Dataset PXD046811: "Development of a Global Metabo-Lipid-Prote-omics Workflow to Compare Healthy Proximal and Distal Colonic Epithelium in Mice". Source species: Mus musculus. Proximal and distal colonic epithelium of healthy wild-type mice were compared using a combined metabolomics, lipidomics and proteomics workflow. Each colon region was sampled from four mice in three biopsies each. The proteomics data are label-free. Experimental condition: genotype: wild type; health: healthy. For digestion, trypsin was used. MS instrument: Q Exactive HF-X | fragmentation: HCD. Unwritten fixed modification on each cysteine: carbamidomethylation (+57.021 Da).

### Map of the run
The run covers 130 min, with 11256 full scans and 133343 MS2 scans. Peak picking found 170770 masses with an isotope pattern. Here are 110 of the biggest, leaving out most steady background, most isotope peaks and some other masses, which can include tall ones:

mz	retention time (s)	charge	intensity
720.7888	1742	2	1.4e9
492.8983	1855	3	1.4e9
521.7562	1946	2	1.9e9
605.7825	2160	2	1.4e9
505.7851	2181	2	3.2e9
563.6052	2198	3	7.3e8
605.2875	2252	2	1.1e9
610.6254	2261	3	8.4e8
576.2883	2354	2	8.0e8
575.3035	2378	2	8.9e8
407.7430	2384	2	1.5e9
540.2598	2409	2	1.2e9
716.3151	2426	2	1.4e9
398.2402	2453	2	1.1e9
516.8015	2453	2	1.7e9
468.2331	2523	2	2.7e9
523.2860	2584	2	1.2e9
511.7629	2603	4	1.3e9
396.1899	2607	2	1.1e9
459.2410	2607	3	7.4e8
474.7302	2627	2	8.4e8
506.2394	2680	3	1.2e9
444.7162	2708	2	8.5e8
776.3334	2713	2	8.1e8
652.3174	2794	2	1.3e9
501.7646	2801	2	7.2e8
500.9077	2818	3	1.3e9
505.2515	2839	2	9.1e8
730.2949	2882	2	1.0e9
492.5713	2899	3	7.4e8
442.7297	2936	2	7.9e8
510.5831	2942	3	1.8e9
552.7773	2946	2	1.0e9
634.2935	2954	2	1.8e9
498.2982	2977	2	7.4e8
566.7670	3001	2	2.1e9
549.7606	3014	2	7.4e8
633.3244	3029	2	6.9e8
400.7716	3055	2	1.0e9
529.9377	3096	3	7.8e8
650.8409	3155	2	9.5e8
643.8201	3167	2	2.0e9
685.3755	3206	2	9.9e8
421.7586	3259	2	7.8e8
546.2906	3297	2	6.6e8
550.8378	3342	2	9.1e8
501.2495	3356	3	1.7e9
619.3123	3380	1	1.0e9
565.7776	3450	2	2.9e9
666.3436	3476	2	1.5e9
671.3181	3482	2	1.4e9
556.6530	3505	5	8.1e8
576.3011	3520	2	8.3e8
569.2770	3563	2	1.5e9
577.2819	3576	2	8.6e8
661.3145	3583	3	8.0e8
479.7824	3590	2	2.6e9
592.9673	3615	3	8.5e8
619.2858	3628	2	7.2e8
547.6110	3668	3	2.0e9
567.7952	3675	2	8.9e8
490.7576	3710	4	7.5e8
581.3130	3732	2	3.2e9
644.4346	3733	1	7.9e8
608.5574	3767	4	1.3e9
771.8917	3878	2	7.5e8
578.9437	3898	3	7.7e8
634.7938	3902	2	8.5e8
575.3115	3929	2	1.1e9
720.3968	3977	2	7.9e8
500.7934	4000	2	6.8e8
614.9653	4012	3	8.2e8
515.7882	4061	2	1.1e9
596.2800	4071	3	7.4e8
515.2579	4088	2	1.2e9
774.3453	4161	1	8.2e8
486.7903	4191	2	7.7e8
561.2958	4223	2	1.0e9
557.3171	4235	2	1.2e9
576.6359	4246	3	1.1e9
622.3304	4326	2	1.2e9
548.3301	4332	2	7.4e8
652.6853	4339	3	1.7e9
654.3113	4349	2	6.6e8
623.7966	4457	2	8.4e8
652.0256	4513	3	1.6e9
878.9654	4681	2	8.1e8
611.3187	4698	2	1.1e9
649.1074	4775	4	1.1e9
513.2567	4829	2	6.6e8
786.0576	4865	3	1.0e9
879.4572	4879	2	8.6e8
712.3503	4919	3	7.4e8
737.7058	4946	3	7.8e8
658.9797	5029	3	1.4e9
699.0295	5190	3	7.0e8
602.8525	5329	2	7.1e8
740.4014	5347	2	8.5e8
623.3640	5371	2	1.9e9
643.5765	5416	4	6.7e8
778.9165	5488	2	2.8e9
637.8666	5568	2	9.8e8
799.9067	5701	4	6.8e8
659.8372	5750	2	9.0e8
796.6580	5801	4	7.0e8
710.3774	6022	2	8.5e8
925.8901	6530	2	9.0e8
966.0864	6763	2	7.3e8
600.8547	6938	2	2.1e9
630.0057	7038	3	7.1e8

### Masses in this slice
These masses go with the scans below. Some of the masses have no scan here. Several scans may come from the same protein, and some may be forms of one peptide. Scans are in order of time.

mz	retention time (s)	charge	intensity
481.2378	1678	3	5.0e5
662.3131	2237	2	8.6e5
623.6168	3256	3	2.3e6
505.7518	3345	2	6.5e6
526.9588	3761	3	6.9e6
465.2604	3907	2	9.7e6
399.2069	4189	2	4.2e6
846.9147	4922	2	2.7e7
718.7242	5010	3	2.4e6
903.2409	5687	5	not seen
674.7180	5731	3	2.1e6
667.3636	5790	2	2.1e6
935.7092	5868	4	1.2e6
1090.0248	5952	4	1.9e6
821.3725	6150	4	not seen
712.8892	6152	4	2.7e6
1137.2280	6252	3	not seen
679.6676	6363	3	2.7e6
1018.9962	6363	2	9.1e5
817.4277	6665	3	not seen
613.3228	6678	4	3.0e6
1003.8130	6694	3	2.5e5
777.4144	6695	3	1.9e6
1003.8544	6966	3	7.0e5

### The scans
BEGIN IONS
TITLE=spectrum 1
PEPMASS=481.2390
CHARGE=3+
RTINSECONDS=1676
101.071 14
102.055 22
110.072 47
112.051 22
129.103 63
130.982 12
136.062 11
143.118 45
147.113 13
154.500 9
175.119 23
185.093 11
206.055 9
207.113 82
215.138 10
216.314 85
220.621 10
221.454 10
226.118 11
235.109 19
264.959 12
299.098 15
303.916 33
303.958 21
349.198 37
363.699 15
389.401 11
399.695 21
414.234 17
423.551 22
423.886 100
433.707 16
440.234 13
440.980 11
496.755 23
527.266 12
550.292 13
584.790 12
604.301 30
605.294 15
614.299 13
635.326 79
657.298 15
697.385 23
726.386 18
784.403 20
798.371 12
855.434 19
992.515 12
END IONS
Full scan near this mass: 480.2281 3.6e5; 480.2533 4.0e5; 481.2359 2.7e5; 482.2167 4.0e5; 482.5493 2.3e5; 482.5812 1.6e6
Best match: SFSQHAGLSSHQR
Conf.: 90%
Alternative assignments: n/a
From: Zinc finger and SCAN domain-containing protein 21 (Zscan21, Q07231)
Annotated peaks:
175.119  y(1)+
440.234  y(3)+
220.621  y(3)++
527.266  y(4)+
614.299  y(5)+
784.403  y(7)+
855.434  y(8)+
992.515  y(9)+
496.755  y(9)++
604.301  y(11)++
235.109  b(2)+
207.113  a(2)+
101.071  Imm-Q
110.072  Imm-H

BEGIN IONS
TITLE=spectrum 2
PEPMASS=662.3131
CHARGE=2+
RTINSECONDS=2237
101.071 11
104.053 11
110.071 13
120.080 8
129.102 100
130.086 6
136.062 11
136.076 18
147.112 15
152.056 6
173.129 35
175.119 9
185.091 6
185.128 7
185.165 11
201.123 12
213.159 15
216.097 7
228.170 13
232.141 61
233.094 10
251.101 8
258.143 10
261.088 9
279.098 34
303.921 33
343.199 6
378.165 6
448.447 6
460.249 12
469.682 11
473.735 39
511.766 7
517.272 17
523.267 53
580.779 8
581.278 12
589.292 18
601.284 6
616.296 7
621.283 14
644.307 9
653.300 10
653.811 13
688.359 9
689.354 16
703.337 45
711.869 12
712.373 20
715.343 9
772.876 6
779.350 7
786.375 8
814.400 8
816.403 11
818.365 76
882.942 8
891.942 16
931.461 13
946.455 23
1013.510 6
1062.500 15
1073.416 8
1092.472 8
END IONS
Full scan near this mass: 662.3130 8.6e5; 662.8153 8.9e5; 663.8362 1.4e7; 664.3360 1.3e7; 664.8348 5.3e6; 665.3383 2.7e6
Best match: YDVKDGEAVDGR
Conf.: 99%
Alternative assignments: n/a
From: Ras GTPase-activating-like protein IQGAP2 (Iqgap2, Q3UQ44)
Annotated peaks:
175.119  y(1)+
232.141  y(2)+
517.272  y(5)+
703.337  y(7)+
818.365  y(8)+
946.455  y(9)+
473.735  y(9)++
523.267  y(10)++
580.779  y(11)++
279.098  b(2)+
378.165  b(3)+
621.283  b(5)+
1092.472  b(10)+
261.088  b(2)-H2O+
251.101  a(2)+
653.300  p-H2O++
653.811  p-NH3++
228.170  int. VK
343.199  int. DVK
136.076  Imm-Y

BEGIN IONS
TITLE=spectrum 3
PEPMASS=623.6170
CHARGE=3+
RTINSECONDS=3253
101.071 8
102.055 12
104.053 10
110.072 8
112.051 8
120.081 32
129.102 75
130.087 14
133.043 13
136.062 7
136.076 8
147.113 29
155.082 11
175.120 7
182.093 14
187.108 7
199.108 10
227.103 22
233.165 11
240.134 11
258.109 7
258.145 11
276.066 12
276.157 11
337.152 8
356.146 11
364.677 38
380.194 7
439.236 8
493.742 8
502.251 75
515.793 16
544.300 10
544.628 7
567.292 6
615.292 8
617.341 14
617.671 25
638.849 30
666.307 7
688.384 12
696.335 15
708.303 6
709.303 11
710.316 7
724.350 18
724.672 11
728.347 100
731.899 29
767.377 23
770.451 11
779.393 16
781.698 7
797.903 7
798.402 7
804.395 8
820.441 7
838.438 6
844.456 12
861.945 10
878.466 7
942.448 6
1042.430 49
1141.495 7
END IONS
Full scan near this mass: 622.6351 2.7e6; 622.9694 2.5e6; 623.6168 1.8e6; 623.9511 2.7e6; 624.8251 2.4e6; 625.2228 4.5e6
Best match: KYFQEACDVPEPEEK
Conf.: 99%
Alternative assignments: n/a
From: Ras GTPase-activating-like protein IQGAP2 (Iqgap2, Q3UQ44)
Annotated peaks:
147.113  y(1)+
276.157  y(2)+
502.251  y(4)+
728.347  y(6)+
364.677  y(6)++
942.448  y(8)+
439.236  b(3)+
567.292  b(4)+
696.335  b(5)+
767.377  b(6)+
1042.430  b(8)+
1141.495  b(9)+
129.102  y(1)-H2O+
130.087  y(1)-NH3+
258.145  y(2)-H2O+
199.108  int. PE-CO
227.103  int. PE
258.109  int. QE
276.066  int. CD
356.146  int. EPE
101.071  Imm-Q
102.055  Imm-E
120.081  Imm-F
133.043  Imm-C(cam)
136.076  Imm-Y

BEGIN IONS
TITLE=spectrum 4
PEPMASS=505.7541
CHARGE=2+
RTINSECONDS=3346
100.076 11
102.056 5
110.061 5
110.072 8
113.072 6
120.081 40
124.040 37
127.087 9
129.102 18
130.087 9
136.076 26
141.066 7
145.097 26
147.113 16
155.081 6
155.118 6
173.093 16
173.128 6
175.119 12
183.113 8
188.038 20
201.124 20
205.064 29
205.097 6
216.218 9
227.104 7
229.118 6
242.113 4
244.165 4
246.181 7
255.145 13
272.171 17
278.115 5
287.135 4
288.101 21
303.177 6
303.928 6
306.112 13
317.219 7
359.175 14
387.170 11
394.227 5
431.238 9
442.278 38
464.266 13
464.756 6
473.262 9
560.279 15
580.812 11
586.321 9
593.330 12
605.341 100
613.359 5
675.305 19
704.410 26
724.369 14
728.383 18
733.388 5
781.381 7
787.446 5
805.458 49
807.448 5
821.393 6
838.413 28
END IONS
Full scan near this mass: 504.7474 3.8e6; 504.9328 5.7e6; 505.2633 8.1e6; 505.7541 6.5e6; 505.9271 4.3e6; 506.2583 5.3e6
Best match: ATNMEFAVK
Conf.: 99%
Alternative assignments: n/a
From: Ribosomal protein S6 kinase alpha-3 (Rps6ka3, P18654)
Annotated peaks:
147.113  y(1)+
246.181  y(2)+
317.219  y(3)+
593.330  y(5)+
724.369  y(6)+
838.413  y(7)+
173.093  b(2)+
287.135  b(3)+
129.102  y(1)-H2O+
130.087  y(1)-NH3+
821.393  y(7)-NH3+
155.081  b(2)-H2O+
145.097  a(2)+
102.056  Imm-E
120.081  Imm-F
Looks chimeric with: KLEELDLDEQQR [z=3] - y(1)+ 175.119, y(2)+ 303.177, y(3)+ 431.238, y(4)+ 560.279, b(5)+ 613.359, y(5)+ 675.305, b(6)+ 728.383

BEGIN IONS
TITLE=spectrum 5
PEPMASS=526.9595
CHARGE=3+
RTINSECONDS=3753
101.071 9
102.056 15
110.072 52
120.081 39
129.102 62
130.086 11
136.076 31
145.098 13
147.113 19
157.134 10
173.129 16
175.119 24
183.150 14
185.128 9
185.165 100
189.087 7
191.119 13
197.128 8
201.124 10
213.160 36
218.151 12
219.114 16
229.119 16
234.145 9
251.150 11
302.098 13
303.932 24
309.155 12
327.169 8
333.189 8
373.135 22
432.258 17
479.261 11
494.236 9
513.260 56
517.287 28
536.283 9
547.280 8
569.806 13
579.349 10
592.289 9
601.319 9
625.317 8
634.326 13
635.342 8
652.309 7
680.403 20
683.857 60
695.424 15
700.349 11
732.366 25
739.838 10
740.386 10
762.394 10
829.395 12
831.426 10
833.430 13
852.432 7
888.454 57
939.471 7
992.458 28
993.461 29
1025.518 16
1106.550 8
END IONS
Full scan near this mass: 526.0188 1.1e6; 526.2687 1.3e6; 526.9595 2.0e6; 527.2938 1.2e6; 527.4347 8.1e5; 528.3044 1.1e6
Best match: VIVEIHGVGQDVASR
Conf.: 99%
Alternative assignments: n/a
From: 1-phosphatidylinositol 4,5-bisphosphate phosphodiesterase delta-1 (Plcd1, Q8R3B1)
Annotated peaks:
175.119  y(1)+
333.189  y(3)+
432.258  y(4)+
547.280  y(5)+
732.366  y(7)+
831.426  y(8)+
888.454  y(9)+
1025.518  y(10)+
513.260  y(10)++
569.806  y(11)++
634.326  y(12)++
683.857  y(13)++
213.160  b(2)+
625.317  y(12)-H2O++
185.165  a(2)+
201.124  int. VE-CO
229.119  int. VE
251.150  int. IH
479.261  int. VEIH
101.071  Imm-Q
102.056  Imm-E
110.072  Imm-H

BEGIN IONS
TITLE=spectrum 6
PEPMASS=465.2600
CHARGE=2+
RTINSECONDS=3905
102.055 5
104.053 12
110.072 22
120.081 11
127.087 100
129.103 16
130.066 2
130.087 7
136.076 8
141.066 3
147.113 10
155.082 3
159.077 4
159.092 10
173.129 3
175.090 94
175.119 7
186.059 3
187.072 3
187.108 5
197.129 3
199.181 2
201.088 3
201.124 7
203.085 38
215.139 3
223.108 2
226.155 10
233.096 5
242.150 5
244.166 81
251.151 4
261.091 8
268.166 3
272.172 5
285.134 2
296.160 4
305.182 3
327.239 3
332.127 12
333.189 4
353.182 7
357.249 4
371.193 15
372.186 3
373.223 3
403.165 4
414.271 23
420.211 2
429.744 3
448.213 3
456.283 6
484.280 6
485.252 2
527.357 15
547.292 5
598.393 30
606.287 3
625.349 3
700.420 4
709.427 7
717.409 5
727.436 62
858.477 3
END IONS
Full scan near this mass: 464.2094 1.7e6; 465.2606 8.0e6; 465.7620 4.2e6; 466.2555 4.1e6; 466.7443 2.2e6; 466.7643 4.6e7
Best match: AMEAIGLPK
Conf.: 99%
Alternative assignments: n/a
From: Ras GTPase-activating-like protein IQGAP2 (Iqgap2, Q3UQ44)
Annotated peaks:
147.113  y(1)+
244.166  y(2)+
357.249  y(3)+
414.271  y(4)+
527.357  y(5)+
598.393  y(6)+
727.436  y(7)+
858.477  y(8)+
429.744  y(8)++
203.085  b(2)+
332.127  b(3)+
403.165  b(4)+
129.103  y(1)-H2O+
130.087  y(1)-NH3+
226.155  y(2)-H2O+
709.427  y(7)-H2O+
175.090  a(2)+
201.088  int. EA
233.096  int. ME-CO
242.150  int. AIG
261.091  int. ME
268.166  int. GLP
371.193  int. EAIG
102.055  Imm-E
104.053  Imm-M

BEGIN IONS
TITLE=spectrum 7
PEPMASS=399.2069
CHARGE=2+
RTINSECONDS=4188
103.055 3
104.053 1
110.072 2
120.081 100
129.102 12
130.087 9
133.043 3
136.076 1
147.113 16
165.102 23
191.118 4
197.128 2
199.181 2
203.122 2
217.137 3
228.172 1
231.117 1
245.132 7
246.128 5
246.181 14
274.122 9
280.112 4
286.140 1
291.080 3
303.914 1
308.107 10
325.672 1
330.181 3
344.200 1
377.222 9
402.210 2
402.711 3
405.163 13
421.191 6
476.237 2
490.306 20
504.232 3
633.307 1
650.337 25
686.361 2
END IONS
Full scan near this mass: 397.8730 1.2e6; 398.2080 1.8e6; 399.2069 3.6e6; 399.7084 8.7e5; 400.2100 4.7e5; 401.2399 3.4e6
Best match: VPPVPSDS
Conf.: 90%
Alternative assignments: n/a
From: Interleukin-21 (Il21, E9PX58)
Annotated peaks:
308.107  y(3)+
405.163  y(4)+
504.232  y(5)+
197.128  b(2)+
490.306  b(5)+

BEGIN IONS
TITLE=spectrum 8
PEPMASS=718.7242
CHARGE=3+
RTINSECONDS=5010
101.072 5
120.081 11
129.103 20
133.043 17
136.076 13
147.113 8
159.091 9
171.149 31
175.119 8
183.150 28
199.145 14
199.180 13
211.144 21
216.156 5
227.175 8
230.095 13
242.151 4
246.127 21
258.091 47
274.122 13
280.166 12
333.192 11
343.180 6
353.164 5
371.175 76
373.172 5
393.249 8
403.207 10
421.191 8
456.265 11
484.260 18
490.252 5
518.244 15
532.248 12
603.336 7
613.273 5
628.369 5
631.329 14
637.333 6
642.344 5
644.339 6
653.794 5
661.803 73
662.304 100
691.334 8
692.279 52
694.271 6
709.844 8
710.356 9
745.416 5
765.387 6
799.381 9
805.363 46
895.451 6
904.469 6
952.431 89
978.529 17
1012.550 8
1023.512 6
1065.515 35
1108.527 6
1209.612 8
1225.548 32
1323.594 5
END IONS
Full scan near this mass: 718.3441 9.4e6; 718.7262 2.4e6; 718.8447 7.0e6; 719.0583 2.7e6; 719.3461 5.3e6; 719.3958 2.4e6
Best match: LHDKGVLLGIDDLQTNQFK
Conf.: 60%
Alternative assignments: n/a
From: Ras GTPase-activating-like protein IQGAP2 (Iqgap2, Q3UQ44), if the peptide is right
Annotated peaks:
147.113  y(1)+
637.333  y(5)+
765.387  y(6)+
1108.527  y(9)+
129.103  y(1)-H2O+
101.072  Imm-Q
120.081  Imm-F
Looks chimeric with: LPCIFICENNR [z=2] - y(1)+ 175.119, b(2)+ 211.144, b(3)+ 371.175, y(3)+ 403.207, b(4)+ 484.260, y(4)+ 532.248, b(5)+ 631.329, y(5)+ 692.279, y(6)+ 805.363, y(7)+ 952.431, y(8)+ 1065.515, y(9)+ 1225.548

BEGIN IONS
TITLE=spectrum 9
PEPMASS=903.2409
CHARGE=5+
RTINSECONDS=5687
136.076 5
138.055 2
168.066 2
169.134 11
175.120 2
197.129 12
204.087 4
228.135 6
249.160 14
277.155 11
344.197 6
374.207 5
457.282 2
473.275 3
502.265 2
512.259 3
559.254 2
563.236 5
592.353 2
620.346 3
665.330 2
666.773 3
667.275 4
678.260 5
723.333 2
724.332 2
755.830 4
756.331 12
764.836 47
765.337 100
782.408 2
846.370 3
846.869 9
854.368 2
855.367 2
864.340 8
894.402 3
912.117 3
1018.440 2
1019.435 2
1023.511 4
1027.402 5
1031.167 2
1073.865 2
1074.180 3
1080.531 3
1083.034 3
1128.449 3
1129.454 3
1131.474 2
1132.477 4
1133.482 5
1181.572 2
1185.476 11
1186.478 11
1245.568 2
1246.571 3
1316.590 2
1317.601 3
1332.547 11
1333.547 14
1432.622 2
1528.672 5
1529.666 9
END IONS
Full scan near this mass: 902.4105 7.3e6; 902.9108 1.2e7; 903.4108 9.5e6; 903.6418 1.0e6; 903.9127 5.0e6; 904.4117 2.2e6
Best match: unassigned

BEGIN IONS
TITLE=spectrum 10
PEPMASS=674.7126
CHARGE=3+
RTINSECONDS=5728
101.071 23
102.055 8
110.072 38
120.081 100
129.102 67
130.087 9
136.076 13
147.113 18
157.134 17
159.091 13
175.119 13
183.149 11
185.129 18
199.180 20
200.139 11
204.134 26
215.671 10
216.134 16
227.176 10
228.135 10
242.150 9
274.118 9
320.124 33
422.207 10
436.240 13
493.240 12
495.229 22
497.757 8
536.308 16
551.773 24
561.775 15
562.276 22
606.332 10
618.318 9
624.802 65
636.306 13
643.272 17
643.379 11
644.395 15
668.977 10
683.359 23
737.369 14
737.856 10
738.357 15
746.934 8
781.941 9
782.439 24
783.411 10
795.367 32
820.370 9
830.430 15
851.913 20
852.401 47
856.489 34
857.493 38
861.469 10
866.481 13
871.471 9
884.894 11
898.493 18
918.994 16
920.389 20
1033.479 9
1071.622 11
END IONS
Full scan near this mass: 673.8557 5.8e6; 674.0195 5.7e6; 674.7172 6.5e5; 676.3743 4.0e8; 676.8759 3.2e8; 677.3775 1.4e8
Best match: no confident match

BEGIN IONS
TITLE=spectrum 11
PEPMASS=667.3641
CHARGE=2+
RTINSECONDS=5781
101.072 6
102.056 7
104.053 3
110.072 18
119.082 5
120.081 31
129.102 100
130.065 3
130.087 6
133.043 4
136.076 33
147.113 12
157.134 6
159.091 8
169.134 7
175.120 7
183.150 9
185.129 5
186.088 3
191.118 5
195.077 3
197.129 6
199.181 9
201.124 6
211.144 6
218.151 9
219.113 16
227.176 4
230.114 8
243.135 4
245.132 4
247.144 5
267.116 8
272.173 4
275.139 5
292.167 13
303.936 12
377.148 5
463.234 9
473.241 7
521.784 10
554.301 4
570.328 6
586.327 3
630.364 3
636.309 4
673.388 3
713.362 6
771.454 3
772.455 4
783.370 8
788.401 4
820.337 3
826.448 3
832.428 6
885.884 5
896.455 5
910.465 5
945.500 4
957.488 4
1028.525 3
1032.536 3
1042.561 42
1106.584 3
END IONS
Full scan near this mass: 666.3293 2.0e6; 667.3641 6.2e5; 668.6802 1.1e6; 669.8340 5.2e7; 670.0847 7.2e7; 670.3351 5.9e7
Best match: YKPLFDYFIK
Conf.: 99%
Alternative assignments: n/a
From: Isoleucine--tRNA ligase, cytoplasmic (Iars1, Q8BU30)
Annotated peaks:
147.113  y(1)+
570.328  y(4)+
832.428  y(6)+
945.500  y(7)+
1042.561  y(8)+
521.784  y(8)++
292.167  b(2)+
129.102  y(1)-H2O+
130.087  y(1)-NH3+
275.139  b(2)-NH3+
473.241  int. PLFD
783.370  int. PLFDYF
120.081  Imm-F
136.076  Imm-Y

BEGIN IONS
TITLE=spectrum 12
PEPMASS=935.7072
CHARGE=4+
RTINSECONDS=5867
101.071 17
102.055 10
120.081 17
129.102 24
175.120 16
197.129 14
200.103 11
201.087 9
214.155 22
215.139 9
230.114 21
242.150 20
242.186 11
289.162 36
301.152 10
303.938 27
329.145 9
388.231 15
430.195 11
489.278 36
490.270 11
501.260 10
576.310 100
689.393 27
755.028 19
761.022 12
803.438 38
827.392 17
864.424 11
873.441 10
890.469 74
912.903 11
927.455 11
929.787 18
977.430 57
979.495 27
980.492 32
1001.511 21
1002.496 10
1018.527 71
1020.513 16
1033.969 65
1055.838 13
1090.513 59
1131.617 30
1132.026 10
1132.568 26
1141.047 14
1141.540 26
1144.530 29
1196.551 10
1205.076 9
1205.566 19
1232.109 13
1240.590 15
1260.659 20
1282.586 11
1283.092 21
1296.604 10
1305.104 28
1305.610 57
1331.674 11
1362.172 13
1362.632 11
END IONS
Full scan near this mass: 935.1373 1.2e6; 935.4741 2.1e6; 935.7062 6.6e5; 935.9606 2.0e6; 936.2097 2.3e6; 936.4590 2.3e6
Best match: LKNSCISEEERDAYEELLTQAEIQSNISTVNR
Conf.: 99%
Alternative assignments: n/a
From: Ras GTPase-activating-like protein IQGAP2 (Iqgap2, Q3UQ44)
Annotated peaks:
175.120  y(1)+
289.162  y(2)+
388.231  y(3)+
489.278  y(4)+
576.310  y(5)+
689.393  y(6)+
803.438  y(7)+
890.469  y(8)+
1018.527  y(9)+
1131.617  y(10)+
1260.659  y(11)+
242.186  b(2)+
912.903  b(15)++
977.430  b(16)++
1033.969  b(17)++
1090.513  b(18)++
1141.047  b(19)++
761.022  b(19)+++
1205.076  b(20)++
1240.590  b(21)++
827.392  b(21)+++
1305.104  b(22)++
873.441  y(8)-NH3+
1001.511  y(9)-NH3+
1132.026  b(19)-H2O++
1196.551  b(20)-NH3++
1296.604  b(22)-NH3++
197.129  int. LT-H2O
200.103  int. QA
201.087  int. AE
214.155  int. IQ-CO
215.139  int. LT
230.114  int. TQ
242.150  int. IQ
301.152  int. TQA
329.145  int. QAE
430.195  int. TQAE
101.071  Imm-Q
102.055  Imm-E
1141.540  b(19)++ iso1
1305.610  b(22)++ iso1

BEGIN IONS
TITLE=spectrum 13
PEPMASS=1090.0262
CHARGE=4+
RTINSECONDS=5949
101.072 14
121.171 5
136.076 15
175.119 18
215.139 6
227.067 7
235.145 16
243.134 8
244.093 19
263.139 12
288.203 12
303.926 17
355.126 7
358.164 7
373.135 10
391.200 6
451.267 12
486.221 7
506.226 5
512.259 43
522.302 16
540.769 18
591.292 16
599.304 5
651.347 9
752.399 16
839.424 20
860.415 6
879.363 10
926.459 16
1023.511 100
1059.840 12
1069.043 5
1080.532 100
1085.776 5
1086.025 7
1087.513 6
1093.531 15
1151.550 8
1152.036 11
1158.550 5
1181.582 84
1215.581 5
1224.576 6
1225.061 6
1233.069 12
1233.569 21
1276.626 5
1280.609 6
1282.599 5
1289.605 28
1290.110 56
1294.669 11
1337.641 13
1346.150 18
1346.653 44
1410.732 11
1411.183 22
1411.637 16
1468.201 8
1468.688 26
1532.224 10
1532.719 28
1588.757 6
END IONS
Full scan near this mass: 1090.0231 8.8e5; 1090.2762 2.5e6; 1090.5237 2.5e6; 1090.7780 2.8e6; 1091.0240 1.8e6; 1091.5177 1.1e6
Best match: VYQDMNQPLSHYLVSSSHNTYLLEDQLTGPSSTEAYIR
Conf.: 99%
Alternative assignments: n/a
From: 1-phosphatidylinositol 4,5-bisphosphate phosphodiesterase delta-1 (Plcd1, Q8R3B1)
Annotated peaks:
175.119  y(1)+
288.203  y(2)+
451.267  y(3)+
522.302  y(4)+
651.347  y(5)+
752.399  y(6)+
839.424  y(7)+
926.459  y(8)+
1023.511  y(9)+
512.259  y(9)++
1080.532  y(10)+
540.769  y(10)++
1181.582  y(11)+
591.292  y(11)++
1294.669  y(12)+
263.139  b(2)+
391.200  b(3)+
506.226  b(4)+
879.363  b(7)+
1233.069  b(21)++
1289.605  b(22)++
1346.150  b(23)++
1532.224  b(26)++
1588.757  b(27)++
1280.609  b(22)-H2O++
1337.641  b(23)-NH3++
235.145  a(2)+
1085.776  p-NH3++++
215.139  int. LT
243.134  int. LE
244.093  int. QD
355.126  int. EDQ-H2O
358.164  int. LED
373.135  int. EDQ
486.221  int. LEDQ
101.072  Imm-Q
136.076  Imm-Y
1086.025  p-NH3++++ iso1
1233.569  b(21)++ iso1
1290.110  b(22)++ iso1
1346.653  b(23)++ iso1
1532.719  b(26)++ iso1

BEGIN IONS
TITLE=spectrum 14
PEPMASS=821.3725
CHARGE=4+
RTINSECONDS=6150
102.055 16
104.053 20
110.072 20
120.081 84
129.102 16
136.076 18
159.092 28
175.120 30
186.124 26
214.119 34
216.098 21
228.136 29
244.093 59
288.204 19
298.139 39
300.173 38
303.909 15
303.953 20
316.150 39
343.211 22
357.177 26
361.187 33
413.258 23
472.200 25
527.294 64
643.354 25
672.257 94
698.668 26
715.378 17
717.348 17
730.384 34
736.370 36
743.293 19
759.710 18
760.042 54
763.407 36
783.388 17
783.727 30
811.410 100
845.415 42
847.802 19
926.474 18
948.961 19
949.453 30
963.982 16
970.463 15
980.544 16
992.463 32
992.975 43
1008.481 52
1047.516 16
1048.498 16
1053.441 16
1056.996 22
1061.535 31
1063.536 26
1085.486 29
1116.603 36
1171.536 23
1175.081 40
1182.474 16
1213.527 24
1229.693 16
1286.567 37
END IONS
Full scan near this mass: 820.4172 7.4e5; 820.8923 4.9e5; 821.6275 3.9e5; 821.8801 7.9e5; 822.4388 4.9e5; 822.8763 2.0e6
Best match: VSEVFDCWFESGSMPYAQVHYPFESKR
Conf.: 90%
Alternative assignments: n/a
From: Isoleucine--tRNA ligase, cytoplasmic (Iars1, Q8BU30)
Annotated peaks:
175.120  y(1)+
763.407  y(6)+
926.474  y(7)+
1063.536  y(8)+
811.410  y(13)++
948.961  y(16)++
992.463  y(17)++
1056.996  y(18)++
316.150  b(3)+
1048.498  y(18)-NH3++
298.139  b(3)-H2O+
102.055  Imm-E
104.053  Imm-M
110.072  Imm-H
120.081  Imm-F
136.076  Imm-Y
159.092  Imm-W

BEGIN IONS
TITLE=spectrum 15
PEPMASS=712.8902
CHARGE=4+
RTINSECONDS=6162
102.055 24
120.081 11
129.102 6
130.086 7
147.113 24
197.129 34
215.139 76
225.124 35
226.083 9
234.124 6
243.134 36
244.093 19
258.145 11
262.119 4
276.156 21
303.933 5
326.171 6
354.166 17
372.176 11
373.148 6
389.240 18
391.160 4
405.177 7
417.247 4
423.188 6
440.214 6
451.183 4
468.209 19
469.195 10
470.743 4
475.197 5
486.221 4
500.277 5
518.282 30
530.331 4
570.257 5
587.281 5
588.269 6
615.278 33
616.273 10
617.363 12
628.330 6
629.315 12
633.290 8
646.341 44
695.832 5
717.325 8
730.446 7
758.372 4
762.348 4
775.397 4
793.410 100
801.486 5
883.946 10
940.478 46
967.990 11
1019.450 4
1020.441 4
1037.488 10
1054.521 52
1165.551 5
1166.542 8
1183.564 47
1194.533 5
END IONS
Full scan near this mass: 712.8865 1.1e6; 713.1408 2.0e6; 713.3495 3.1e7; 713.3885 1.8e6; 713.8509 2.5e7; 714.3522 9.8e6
Best match: LVTFLQHQQREEEAGPALALSLIER
Conf.: 80%
Alternative assignments: LTVFLQHQQREEEAGPALALSLIER [10%]
The peaks leave doubt about the order of one residue pair.
From: 1-phosphatidylinositol 4,5-bisphosphate phosphodiesterase delta-1 (Plcd1, Q8R3B1), if the peptide is right
Annotated peaks (best match):
417.247  y(3)+
530.331  y(4)+
617.363  y(5)+
730.446  y(6)+
801.486  y(7)+
883.946  b(15)++
967.990  b(17)++
102.055  Imm-E
120.081  Imm-F
Looks chimeric with: ELENFFQELEK [z=2] - y(1)+ 147.113, b(2)+ 243.134, y(2)+ 276.156, b(3)+ 372.176, y(3)+ 389.240, b(4)+ 486.221, y(4)+ 518.282, b(5)+ 633.290, y(5)+ 646.341, y(6)+ 793.410, y(7)+ 940.478, y(8)+ 1054.521, y(9)+ 1183.564

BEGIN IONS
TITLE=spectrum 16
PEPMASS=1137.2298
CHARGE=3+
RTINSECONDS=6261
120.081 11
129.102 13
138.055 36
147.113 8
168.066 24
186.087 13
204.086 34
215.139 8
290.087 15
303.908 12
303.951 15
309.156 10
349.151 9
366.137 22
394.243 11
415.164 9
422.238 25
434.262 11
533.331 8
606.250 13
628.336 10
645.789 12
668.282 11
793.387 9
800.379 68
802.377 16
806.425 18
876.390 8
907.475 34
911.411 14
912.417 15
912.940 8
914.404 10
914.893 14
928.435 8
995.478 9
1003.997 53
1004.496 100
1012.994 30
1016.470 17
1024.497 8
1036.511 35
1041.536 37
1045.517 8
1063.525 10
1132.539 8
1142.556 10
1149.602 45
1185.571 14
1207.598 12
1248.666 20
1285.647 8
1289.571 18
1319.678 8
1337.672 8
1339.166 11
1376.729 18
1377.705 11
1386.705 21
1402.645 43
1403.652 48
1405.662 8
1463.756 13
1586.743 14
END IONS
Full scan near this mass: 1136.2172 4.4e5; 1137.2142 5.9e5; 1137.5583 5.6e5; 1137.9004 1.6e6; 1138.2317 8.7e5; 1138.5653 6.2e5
Best match: no reliable match

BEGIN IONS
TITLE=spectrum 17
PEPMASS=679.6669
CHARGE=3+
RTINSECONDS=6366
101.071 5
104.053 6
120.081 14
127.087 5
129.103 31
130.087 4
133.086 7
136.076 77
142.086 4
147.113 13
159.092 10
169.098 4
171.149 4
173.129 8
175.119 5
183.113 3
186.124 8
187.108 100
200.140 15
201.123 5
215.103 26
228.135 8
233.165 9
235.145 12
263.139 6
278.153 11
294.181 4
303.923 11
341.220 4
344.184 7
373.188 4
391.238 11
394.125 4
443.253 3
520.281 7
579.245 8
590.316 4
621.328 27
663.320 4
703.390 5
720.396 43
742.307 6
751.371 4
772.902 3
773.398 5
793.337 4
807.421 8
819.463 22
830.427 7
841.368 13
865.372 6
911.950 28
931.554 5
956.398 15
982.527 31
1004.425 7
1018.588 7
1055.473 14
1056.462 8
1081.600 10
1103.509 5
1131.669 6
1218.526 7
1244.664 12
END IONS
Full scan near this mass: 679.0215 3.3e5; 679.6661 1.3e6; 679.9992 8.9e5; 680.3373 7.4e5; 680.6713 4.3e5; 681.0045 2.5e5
Best match: DVYDDGKYVYVVTELMK
Conf.: 99%
Alternative assignments: n/a
From: Ribosomal protein S6 kinase alpha-3 (Rps6ka3, P18654)
Annotated peaks:
147.113  y(1)+
278.153  y(2)+
391.238  y(3)+
520.281  y(4)+
621.328  y(5)+
720.396  y(6)+
819.463  y(7)+
982.527  y(8)+
1081.600  y(9)+
1244.664  y(10)+
772.902  y(13)++
830.427  y(14)++
911.950  y(15)++
215.103  b(2)+
793.337  b(7)+
956.398  b(8)+
1055.473  b(9)+
1218.526  b(10)+
129.103  y(1)-H2O+
130.087  y(1)-NH3+
187.108  a(2)+
173.129  int. VT-CO
183.113  int. VT-H2O
186.124  int. GK
201.123  int. VT
235.145  int. VY-CO
263.139  int. VY
344.184  int. TEL
394.125  int. YDD
443.253  int. VTEL
104.053  Imm-M
136.076  Imm-Y
773.398  y(13)++ iso1

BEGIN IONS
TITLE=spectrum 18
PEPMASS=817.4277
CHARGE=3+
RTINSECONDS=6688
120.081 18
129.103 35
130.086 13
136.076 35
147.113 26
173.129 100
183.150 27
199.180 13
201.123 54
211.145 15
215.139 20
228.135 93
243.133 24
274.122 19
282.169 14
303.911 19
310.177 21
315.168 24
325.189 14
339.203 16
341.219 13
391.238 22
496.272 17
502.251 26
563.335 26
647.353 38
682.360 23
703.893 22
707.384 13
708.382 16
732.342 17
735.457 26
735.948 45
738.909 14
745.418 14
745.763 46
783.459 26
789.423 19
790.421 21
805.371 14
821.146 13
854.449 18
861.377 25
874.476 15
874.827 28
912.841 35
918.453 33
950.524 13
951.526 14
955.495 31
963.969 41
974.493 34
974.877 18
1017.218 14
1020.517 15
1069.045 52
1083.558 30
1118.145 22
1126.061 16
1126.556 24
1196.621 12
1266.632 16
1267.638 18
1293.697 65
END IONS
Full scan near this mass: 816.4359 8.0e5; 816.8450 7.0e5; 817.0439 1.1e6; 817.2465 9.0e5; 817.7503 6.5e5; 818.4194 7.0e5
Best match: ICKPLHELIMQLLEETPEEK
Conf.: 90%
Alternative assignments: n/a
From: Platelet-activating factor acetylhydrolase IB subunit alpha2 (Pafah1b2, Q61206)
Annotated peaks:
147.113  y(1)+
502.251  y(4)+
732.342  y(6)+
861.377  y(7)+
274.122  b(2)+
496.272  b(8)++
682.360  b(11)++
738.909  b(12)++
129.103  y(1)-H2O+
130.086  y(1)-NH3+
Looks chimeric with: INLPIQTFSALNFR [z=2] - b(2)+ 228.135, b(3)+ 341.219, y(6)+ 707.384, y(7)+ 854.449, y(8)+ 955.495, y(9)+ 1083.558, y(11)+ 1293.697

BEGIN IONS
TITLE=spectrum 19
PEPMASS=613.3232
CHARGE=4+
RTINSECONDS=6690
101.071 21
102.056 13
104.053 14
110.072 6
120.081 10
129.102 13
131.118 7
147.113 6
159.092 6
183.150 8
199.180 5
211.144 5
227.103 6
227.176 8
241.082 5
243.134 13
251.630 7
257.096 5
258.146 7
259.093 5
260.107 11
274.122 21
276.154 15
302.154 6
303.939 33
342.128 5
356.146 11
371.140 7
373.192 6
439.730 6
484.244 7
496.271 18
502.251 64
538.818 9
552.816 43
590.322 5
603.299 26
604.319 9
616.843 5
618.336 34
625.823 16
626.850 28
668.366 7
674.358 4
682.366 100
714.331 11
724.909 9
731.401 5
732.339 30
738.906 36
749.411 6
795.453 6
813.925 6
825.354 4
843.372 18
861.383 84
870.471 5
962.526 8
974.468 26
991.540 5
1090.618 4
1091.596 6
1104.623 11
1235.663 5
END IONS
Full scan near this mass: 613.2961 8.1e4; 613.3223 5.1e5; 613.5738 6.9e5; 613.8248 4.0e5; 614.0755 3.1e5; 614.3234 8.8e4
The same neutral mass as scan 18, at another charge and at about the same time. Shared peaks include scan 18's b(2)+, b(8)++, b(11)++, b(12)++, y(1)+, y(4)+, y(6)+ and y(7)+.
Best match: ICKPLHELIMQLLEETPEEK
Conf.: 99%
Alternative assignments: n/a
From: Platelet-activating factor acetylhydrolase IB subunit alpha2 (Pafah1b2, Q61206)
Annotated peaks:
147.113  y(1)+
276.154  y(2)+
502.251  y(4)+
251.630  y(4)++
603.299  y(5)+
302.154  y(5)++
732.339  y(6)+
861.383  y(7)+
974.468  y(8)+
274.122  b(2)+
749.411  b(6)+
439.730  b(7)++
991.540  b(8)+
496.271  b(8)++
1104.623  b(9)+
552.816  b(9)++
1235.663  b(10)+
618.336  b(10)++
682.366  b(11)++
738.906  b(12)++
795.453  b(13)++
129.102  y(1)-H2O+
258.146  y(2)-H2O+
484.244  y(4)-H2O+
714.331  y(6)-H2O+
843.372  y(7)-H2O+
731.401  b(6)-H2O+
183.150  int. PL-CO
199.180  int. LI-CO
211.144  int. PL
227.103  int. PE
227.176  int. LI
241.082  int. EE-H2O
243.134  int. EL
259.093  int. EE
260.107  int. MQ
356.146  int. PEE
373.192  int. IMQ
101.071  Imm-Q
102.056  Imm-E
104.053  Imm-M
110.072  Imm-H

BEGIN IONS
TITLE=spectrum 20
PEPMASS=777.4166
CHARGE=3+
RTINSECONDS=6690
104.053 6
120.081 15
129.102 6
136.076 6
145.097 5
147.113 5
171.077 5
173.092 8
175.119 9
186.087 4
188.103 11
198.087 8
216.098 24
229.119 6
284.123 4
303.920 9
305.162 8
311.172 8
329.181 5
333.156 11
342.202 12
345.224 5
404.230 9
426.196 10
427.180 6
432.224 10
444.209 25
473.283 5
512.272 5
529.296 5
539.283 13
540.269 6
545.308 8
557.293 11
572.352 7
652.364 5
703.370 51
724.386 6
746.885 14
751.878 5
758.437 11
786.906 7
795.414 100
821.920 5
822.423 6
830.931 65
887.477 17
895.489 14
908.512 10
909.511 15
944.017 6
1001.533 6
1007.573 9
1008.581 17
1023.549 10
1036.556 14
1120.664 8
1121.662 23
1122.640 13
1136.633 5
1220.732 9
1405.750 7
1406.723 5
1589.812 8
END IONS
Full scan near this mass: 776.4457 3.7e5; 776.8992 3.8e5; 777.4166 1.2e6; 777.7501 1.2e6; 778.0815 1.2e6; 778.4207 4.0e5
Best match: NTLDLIAPSPADVQHWVQGLR
Conf.: 99%
Alternative assignments: n/a
From: 1-phosphatidylinositol 4,5-bisphosphate phosphodiesterase delta-1 (Plcd1, Q8R3B1)
Annotated peaks:
175.119  y(1)+
345.224  y(3)+
473.283  y(4)+
572.352  y(5)+
758.437  y(6)+
895.489  y(7)+
1023.549  y(8)+
703.370  y(12)++
746.885  y(13)++
1589.812  y(14)+
795.414  y(14)++
830.931  y(15)++
887.477  y(16)++
944.017  y(17)++
1001.533  y(18)++
216.098  b(2)+
329.181  b(3)+
444.209  b(4)+
557.293  b(5)+
786.906  b(15)++
821.920  y(15)-H2O++
822.423  y(15)-NH3++
198.087  b(2)-H2O+
311.172  b(3)-H2O+
426.196  b(4)-H2O+
427.180  b(4)-NH3+
539.283  b(5)-H2O+
540.269  b(5)-NH3+
652.364  b(6)-H2O+
724.386  b(7)-NH3+
188.103  a(2)+
529.296  a(5)+
186.087  int. QG
229.119  int. LD
284.123  int. PAD
342.202  int. LDL

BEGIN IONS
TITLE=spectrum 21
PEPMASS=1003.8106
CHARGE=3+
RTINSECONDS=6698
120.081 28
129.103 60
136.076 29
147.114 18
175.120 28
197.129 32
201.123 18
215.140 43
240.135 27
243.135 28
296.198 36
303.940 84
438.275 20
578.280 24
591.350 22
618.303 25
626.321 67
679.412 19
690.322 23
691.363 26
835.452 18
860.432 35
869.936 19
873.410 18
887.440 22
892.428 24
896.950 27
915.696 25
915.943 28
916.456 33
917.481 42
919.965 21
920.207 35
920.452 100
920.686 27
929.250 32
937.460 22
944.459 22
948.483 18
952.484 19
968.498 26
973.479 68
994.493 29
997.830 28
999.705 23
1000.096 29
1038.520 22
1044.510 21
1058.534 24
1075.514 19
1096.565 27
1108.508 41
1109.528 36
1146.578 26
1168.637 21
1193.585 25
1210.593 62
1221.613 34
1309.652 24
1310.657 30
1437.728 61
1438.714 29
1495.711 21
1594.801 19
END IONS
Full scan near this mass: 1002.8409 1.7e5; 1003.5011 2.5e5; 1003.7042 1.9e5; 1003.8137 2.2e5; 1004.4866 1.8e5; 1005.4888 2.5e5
Best match: YMNPAIVAPDGFDIIDMTAGGQINSNQR with an M+1 precursor
Conf.: 90%
Alternative assignments: n/a
From: Ras GTPase-activating-like protein IQGAP2 (Iqgap2, Q3UQ44)
Annotated peaks:
175.120  y(1)+
618.303  y(5)+
916.456  y(8)+
973.479  y(9)+
1044.510  y(10)+
690.322  b(6)+
860.432  b(8)+
120.081  Imm-F
136.076  Imm-Y

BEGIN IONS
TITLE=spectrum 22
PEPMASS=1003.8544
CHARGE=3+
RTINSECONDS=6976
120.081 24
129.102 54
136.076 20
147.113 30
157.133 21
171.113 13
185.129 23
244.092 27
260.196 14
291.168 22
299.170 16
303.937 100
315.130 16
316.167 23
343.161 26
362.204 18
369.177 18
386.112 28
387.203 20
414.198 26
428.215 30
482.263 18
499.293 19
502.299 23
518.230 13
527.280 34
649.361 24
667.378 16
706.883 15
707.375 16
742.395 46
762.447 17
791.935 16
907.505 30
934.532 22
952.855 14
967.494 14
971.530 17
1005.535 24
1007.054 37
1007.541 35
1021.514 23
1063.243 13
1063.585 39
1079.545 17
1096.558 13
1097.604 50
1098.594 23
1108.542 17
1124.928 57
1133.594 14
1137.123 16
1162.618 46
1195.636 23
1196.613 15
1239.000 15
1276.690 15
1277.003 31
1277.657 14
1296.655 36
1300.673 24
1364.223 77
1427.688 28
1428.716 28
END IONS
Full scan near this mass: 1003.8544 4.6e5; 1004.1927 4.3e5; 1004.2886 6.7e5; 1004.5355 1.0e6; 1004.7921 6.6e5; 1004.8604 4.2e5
Best match: KPEAQLPAVYPFAAVMYQNELFNLQK
Conf.: 98%
Alternative assignments: n/a
From: Ras GTPase-activating-like protein IQGAP2 (Iqgap2, Q3UQ44)
Annotated peaks:
147.113  y(1)+
502.299  y(4)+
649.361  y(5)+
762.447  y(6)+
1005.535  y(8)+
1133.594  y(9)+
1296.655  y(10)+
1427.688  y(11)+
667.378  b(6)+
934.532  b(9)+
1097.604  b(10)+
706.883  b(13)++
742.395  b(14)++
791.935  b(15)++
129.102  y(1)-H2O+
1079.545  y(18)-NH3++
316.167  int. PFA
387.203  int. PFAA
120.081  Imm-F
136.076  Imm-Y

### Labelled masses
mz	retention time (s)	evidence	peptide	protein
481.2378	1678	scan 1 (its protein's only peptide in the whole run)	SFSQHAGLSSHQR	Zscan21 (rests on one peptide)
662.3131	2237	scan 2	YDVKDGEAVDGR	Iqgap2
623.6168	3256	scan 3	KYFQEACDVPEPEEK	Iqgap2
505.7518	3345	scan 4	ATNMEFAVK	Rps6ka3
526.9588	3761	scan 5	VIVEIHGVGQDVASR	Plcd1
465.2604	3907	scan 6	AMEAIGLPK	Iqgap2
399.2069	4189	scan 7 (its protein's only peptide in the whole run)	VPPVPSDS	Il21 (rests on one peptide)
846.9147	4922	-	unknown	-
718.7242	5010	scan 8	LHDKGVLLGIDDLQTNQFK (uncertain)	Iqgap2, if the peptide is right
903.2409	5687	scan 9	unknown	-
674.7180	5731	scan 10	unknown	-
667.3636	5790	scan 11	YKPLFDYFIK	Iars1
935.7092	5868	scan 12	LKNSCISEEERDAYEELLTQAEIQSNISTVNR	Iqgap2
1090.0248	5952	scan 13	VYQDMNQPLSHYLVSSSHNTYLLEDQLTGPSSTEAYIR	Plcd1
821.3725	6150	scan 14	VSEVFDCWFESGSMPYAQVHYPFESKR	Iars1
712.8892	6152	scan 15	LVTFLQHQQREEEAGPALALSLIER (uncertain)	Plcd1, if the peptide is right
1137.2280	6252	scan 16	unknown	-
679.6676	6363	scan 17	DVYDDGKYVYVVTELMK	Rps6ka3
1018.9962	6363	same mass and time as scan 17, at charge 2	DVYDDGKYVYVVTELMK	Rps6ka3
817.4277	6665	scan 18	ICKPLHELIMQLLEETPEEK	Pafah1b2
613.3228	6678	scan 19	ICKPLHELIMQLLEETPEEK	Pafah1b2
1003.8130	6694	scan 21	YMNPAIVAPDGFDIIDMTAGGQINSNQR with an M+1 precursor	Iqgap2
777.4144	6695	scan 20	NTLDLIAPSPADVQHWVQGLR	Plcd1
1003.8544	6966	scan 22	KPEAQLPAVYPFAAVMYQNELFNLQK	Iqgap2

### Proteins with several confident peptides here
- Scans 2, 3, 6, 12, 21 and 22: 6 peptides of Ras GTPase-activating-like protein IQGAP2 (Iqgap2, Q3UQ44). These scans cover residues 119-127, 272-303, 328-353, 1108-1135, 1177-1191 and 1286-1297 of its 1575 residues. Scan 8 may belong here too.
- Scans 4 and 17: 2 peptides of Ribosomal protein S6 kinase alpha-3 (Rps6ka3, P18654). These scans cover residues 443-451 and 481-497 of its 740 residues.
- Scans 5, 13 and 20: 3 peptides of 1-phosphatidylinositol 4,5-bisphosphate phosphodiesterase delta-1 (Plcd1, Q8R3B1). These scans cover residues 106-126, 294-331 and 656-670 of its 756 residues. Scan 15 may belong here too.
- Scans 11 and 14: 2 peptides of Isoleucine--tRNA ligase, cytoplasmic (Iars1, Q8BU30). These scans cover residues 289-298 and 520-546 of its 1262 residues.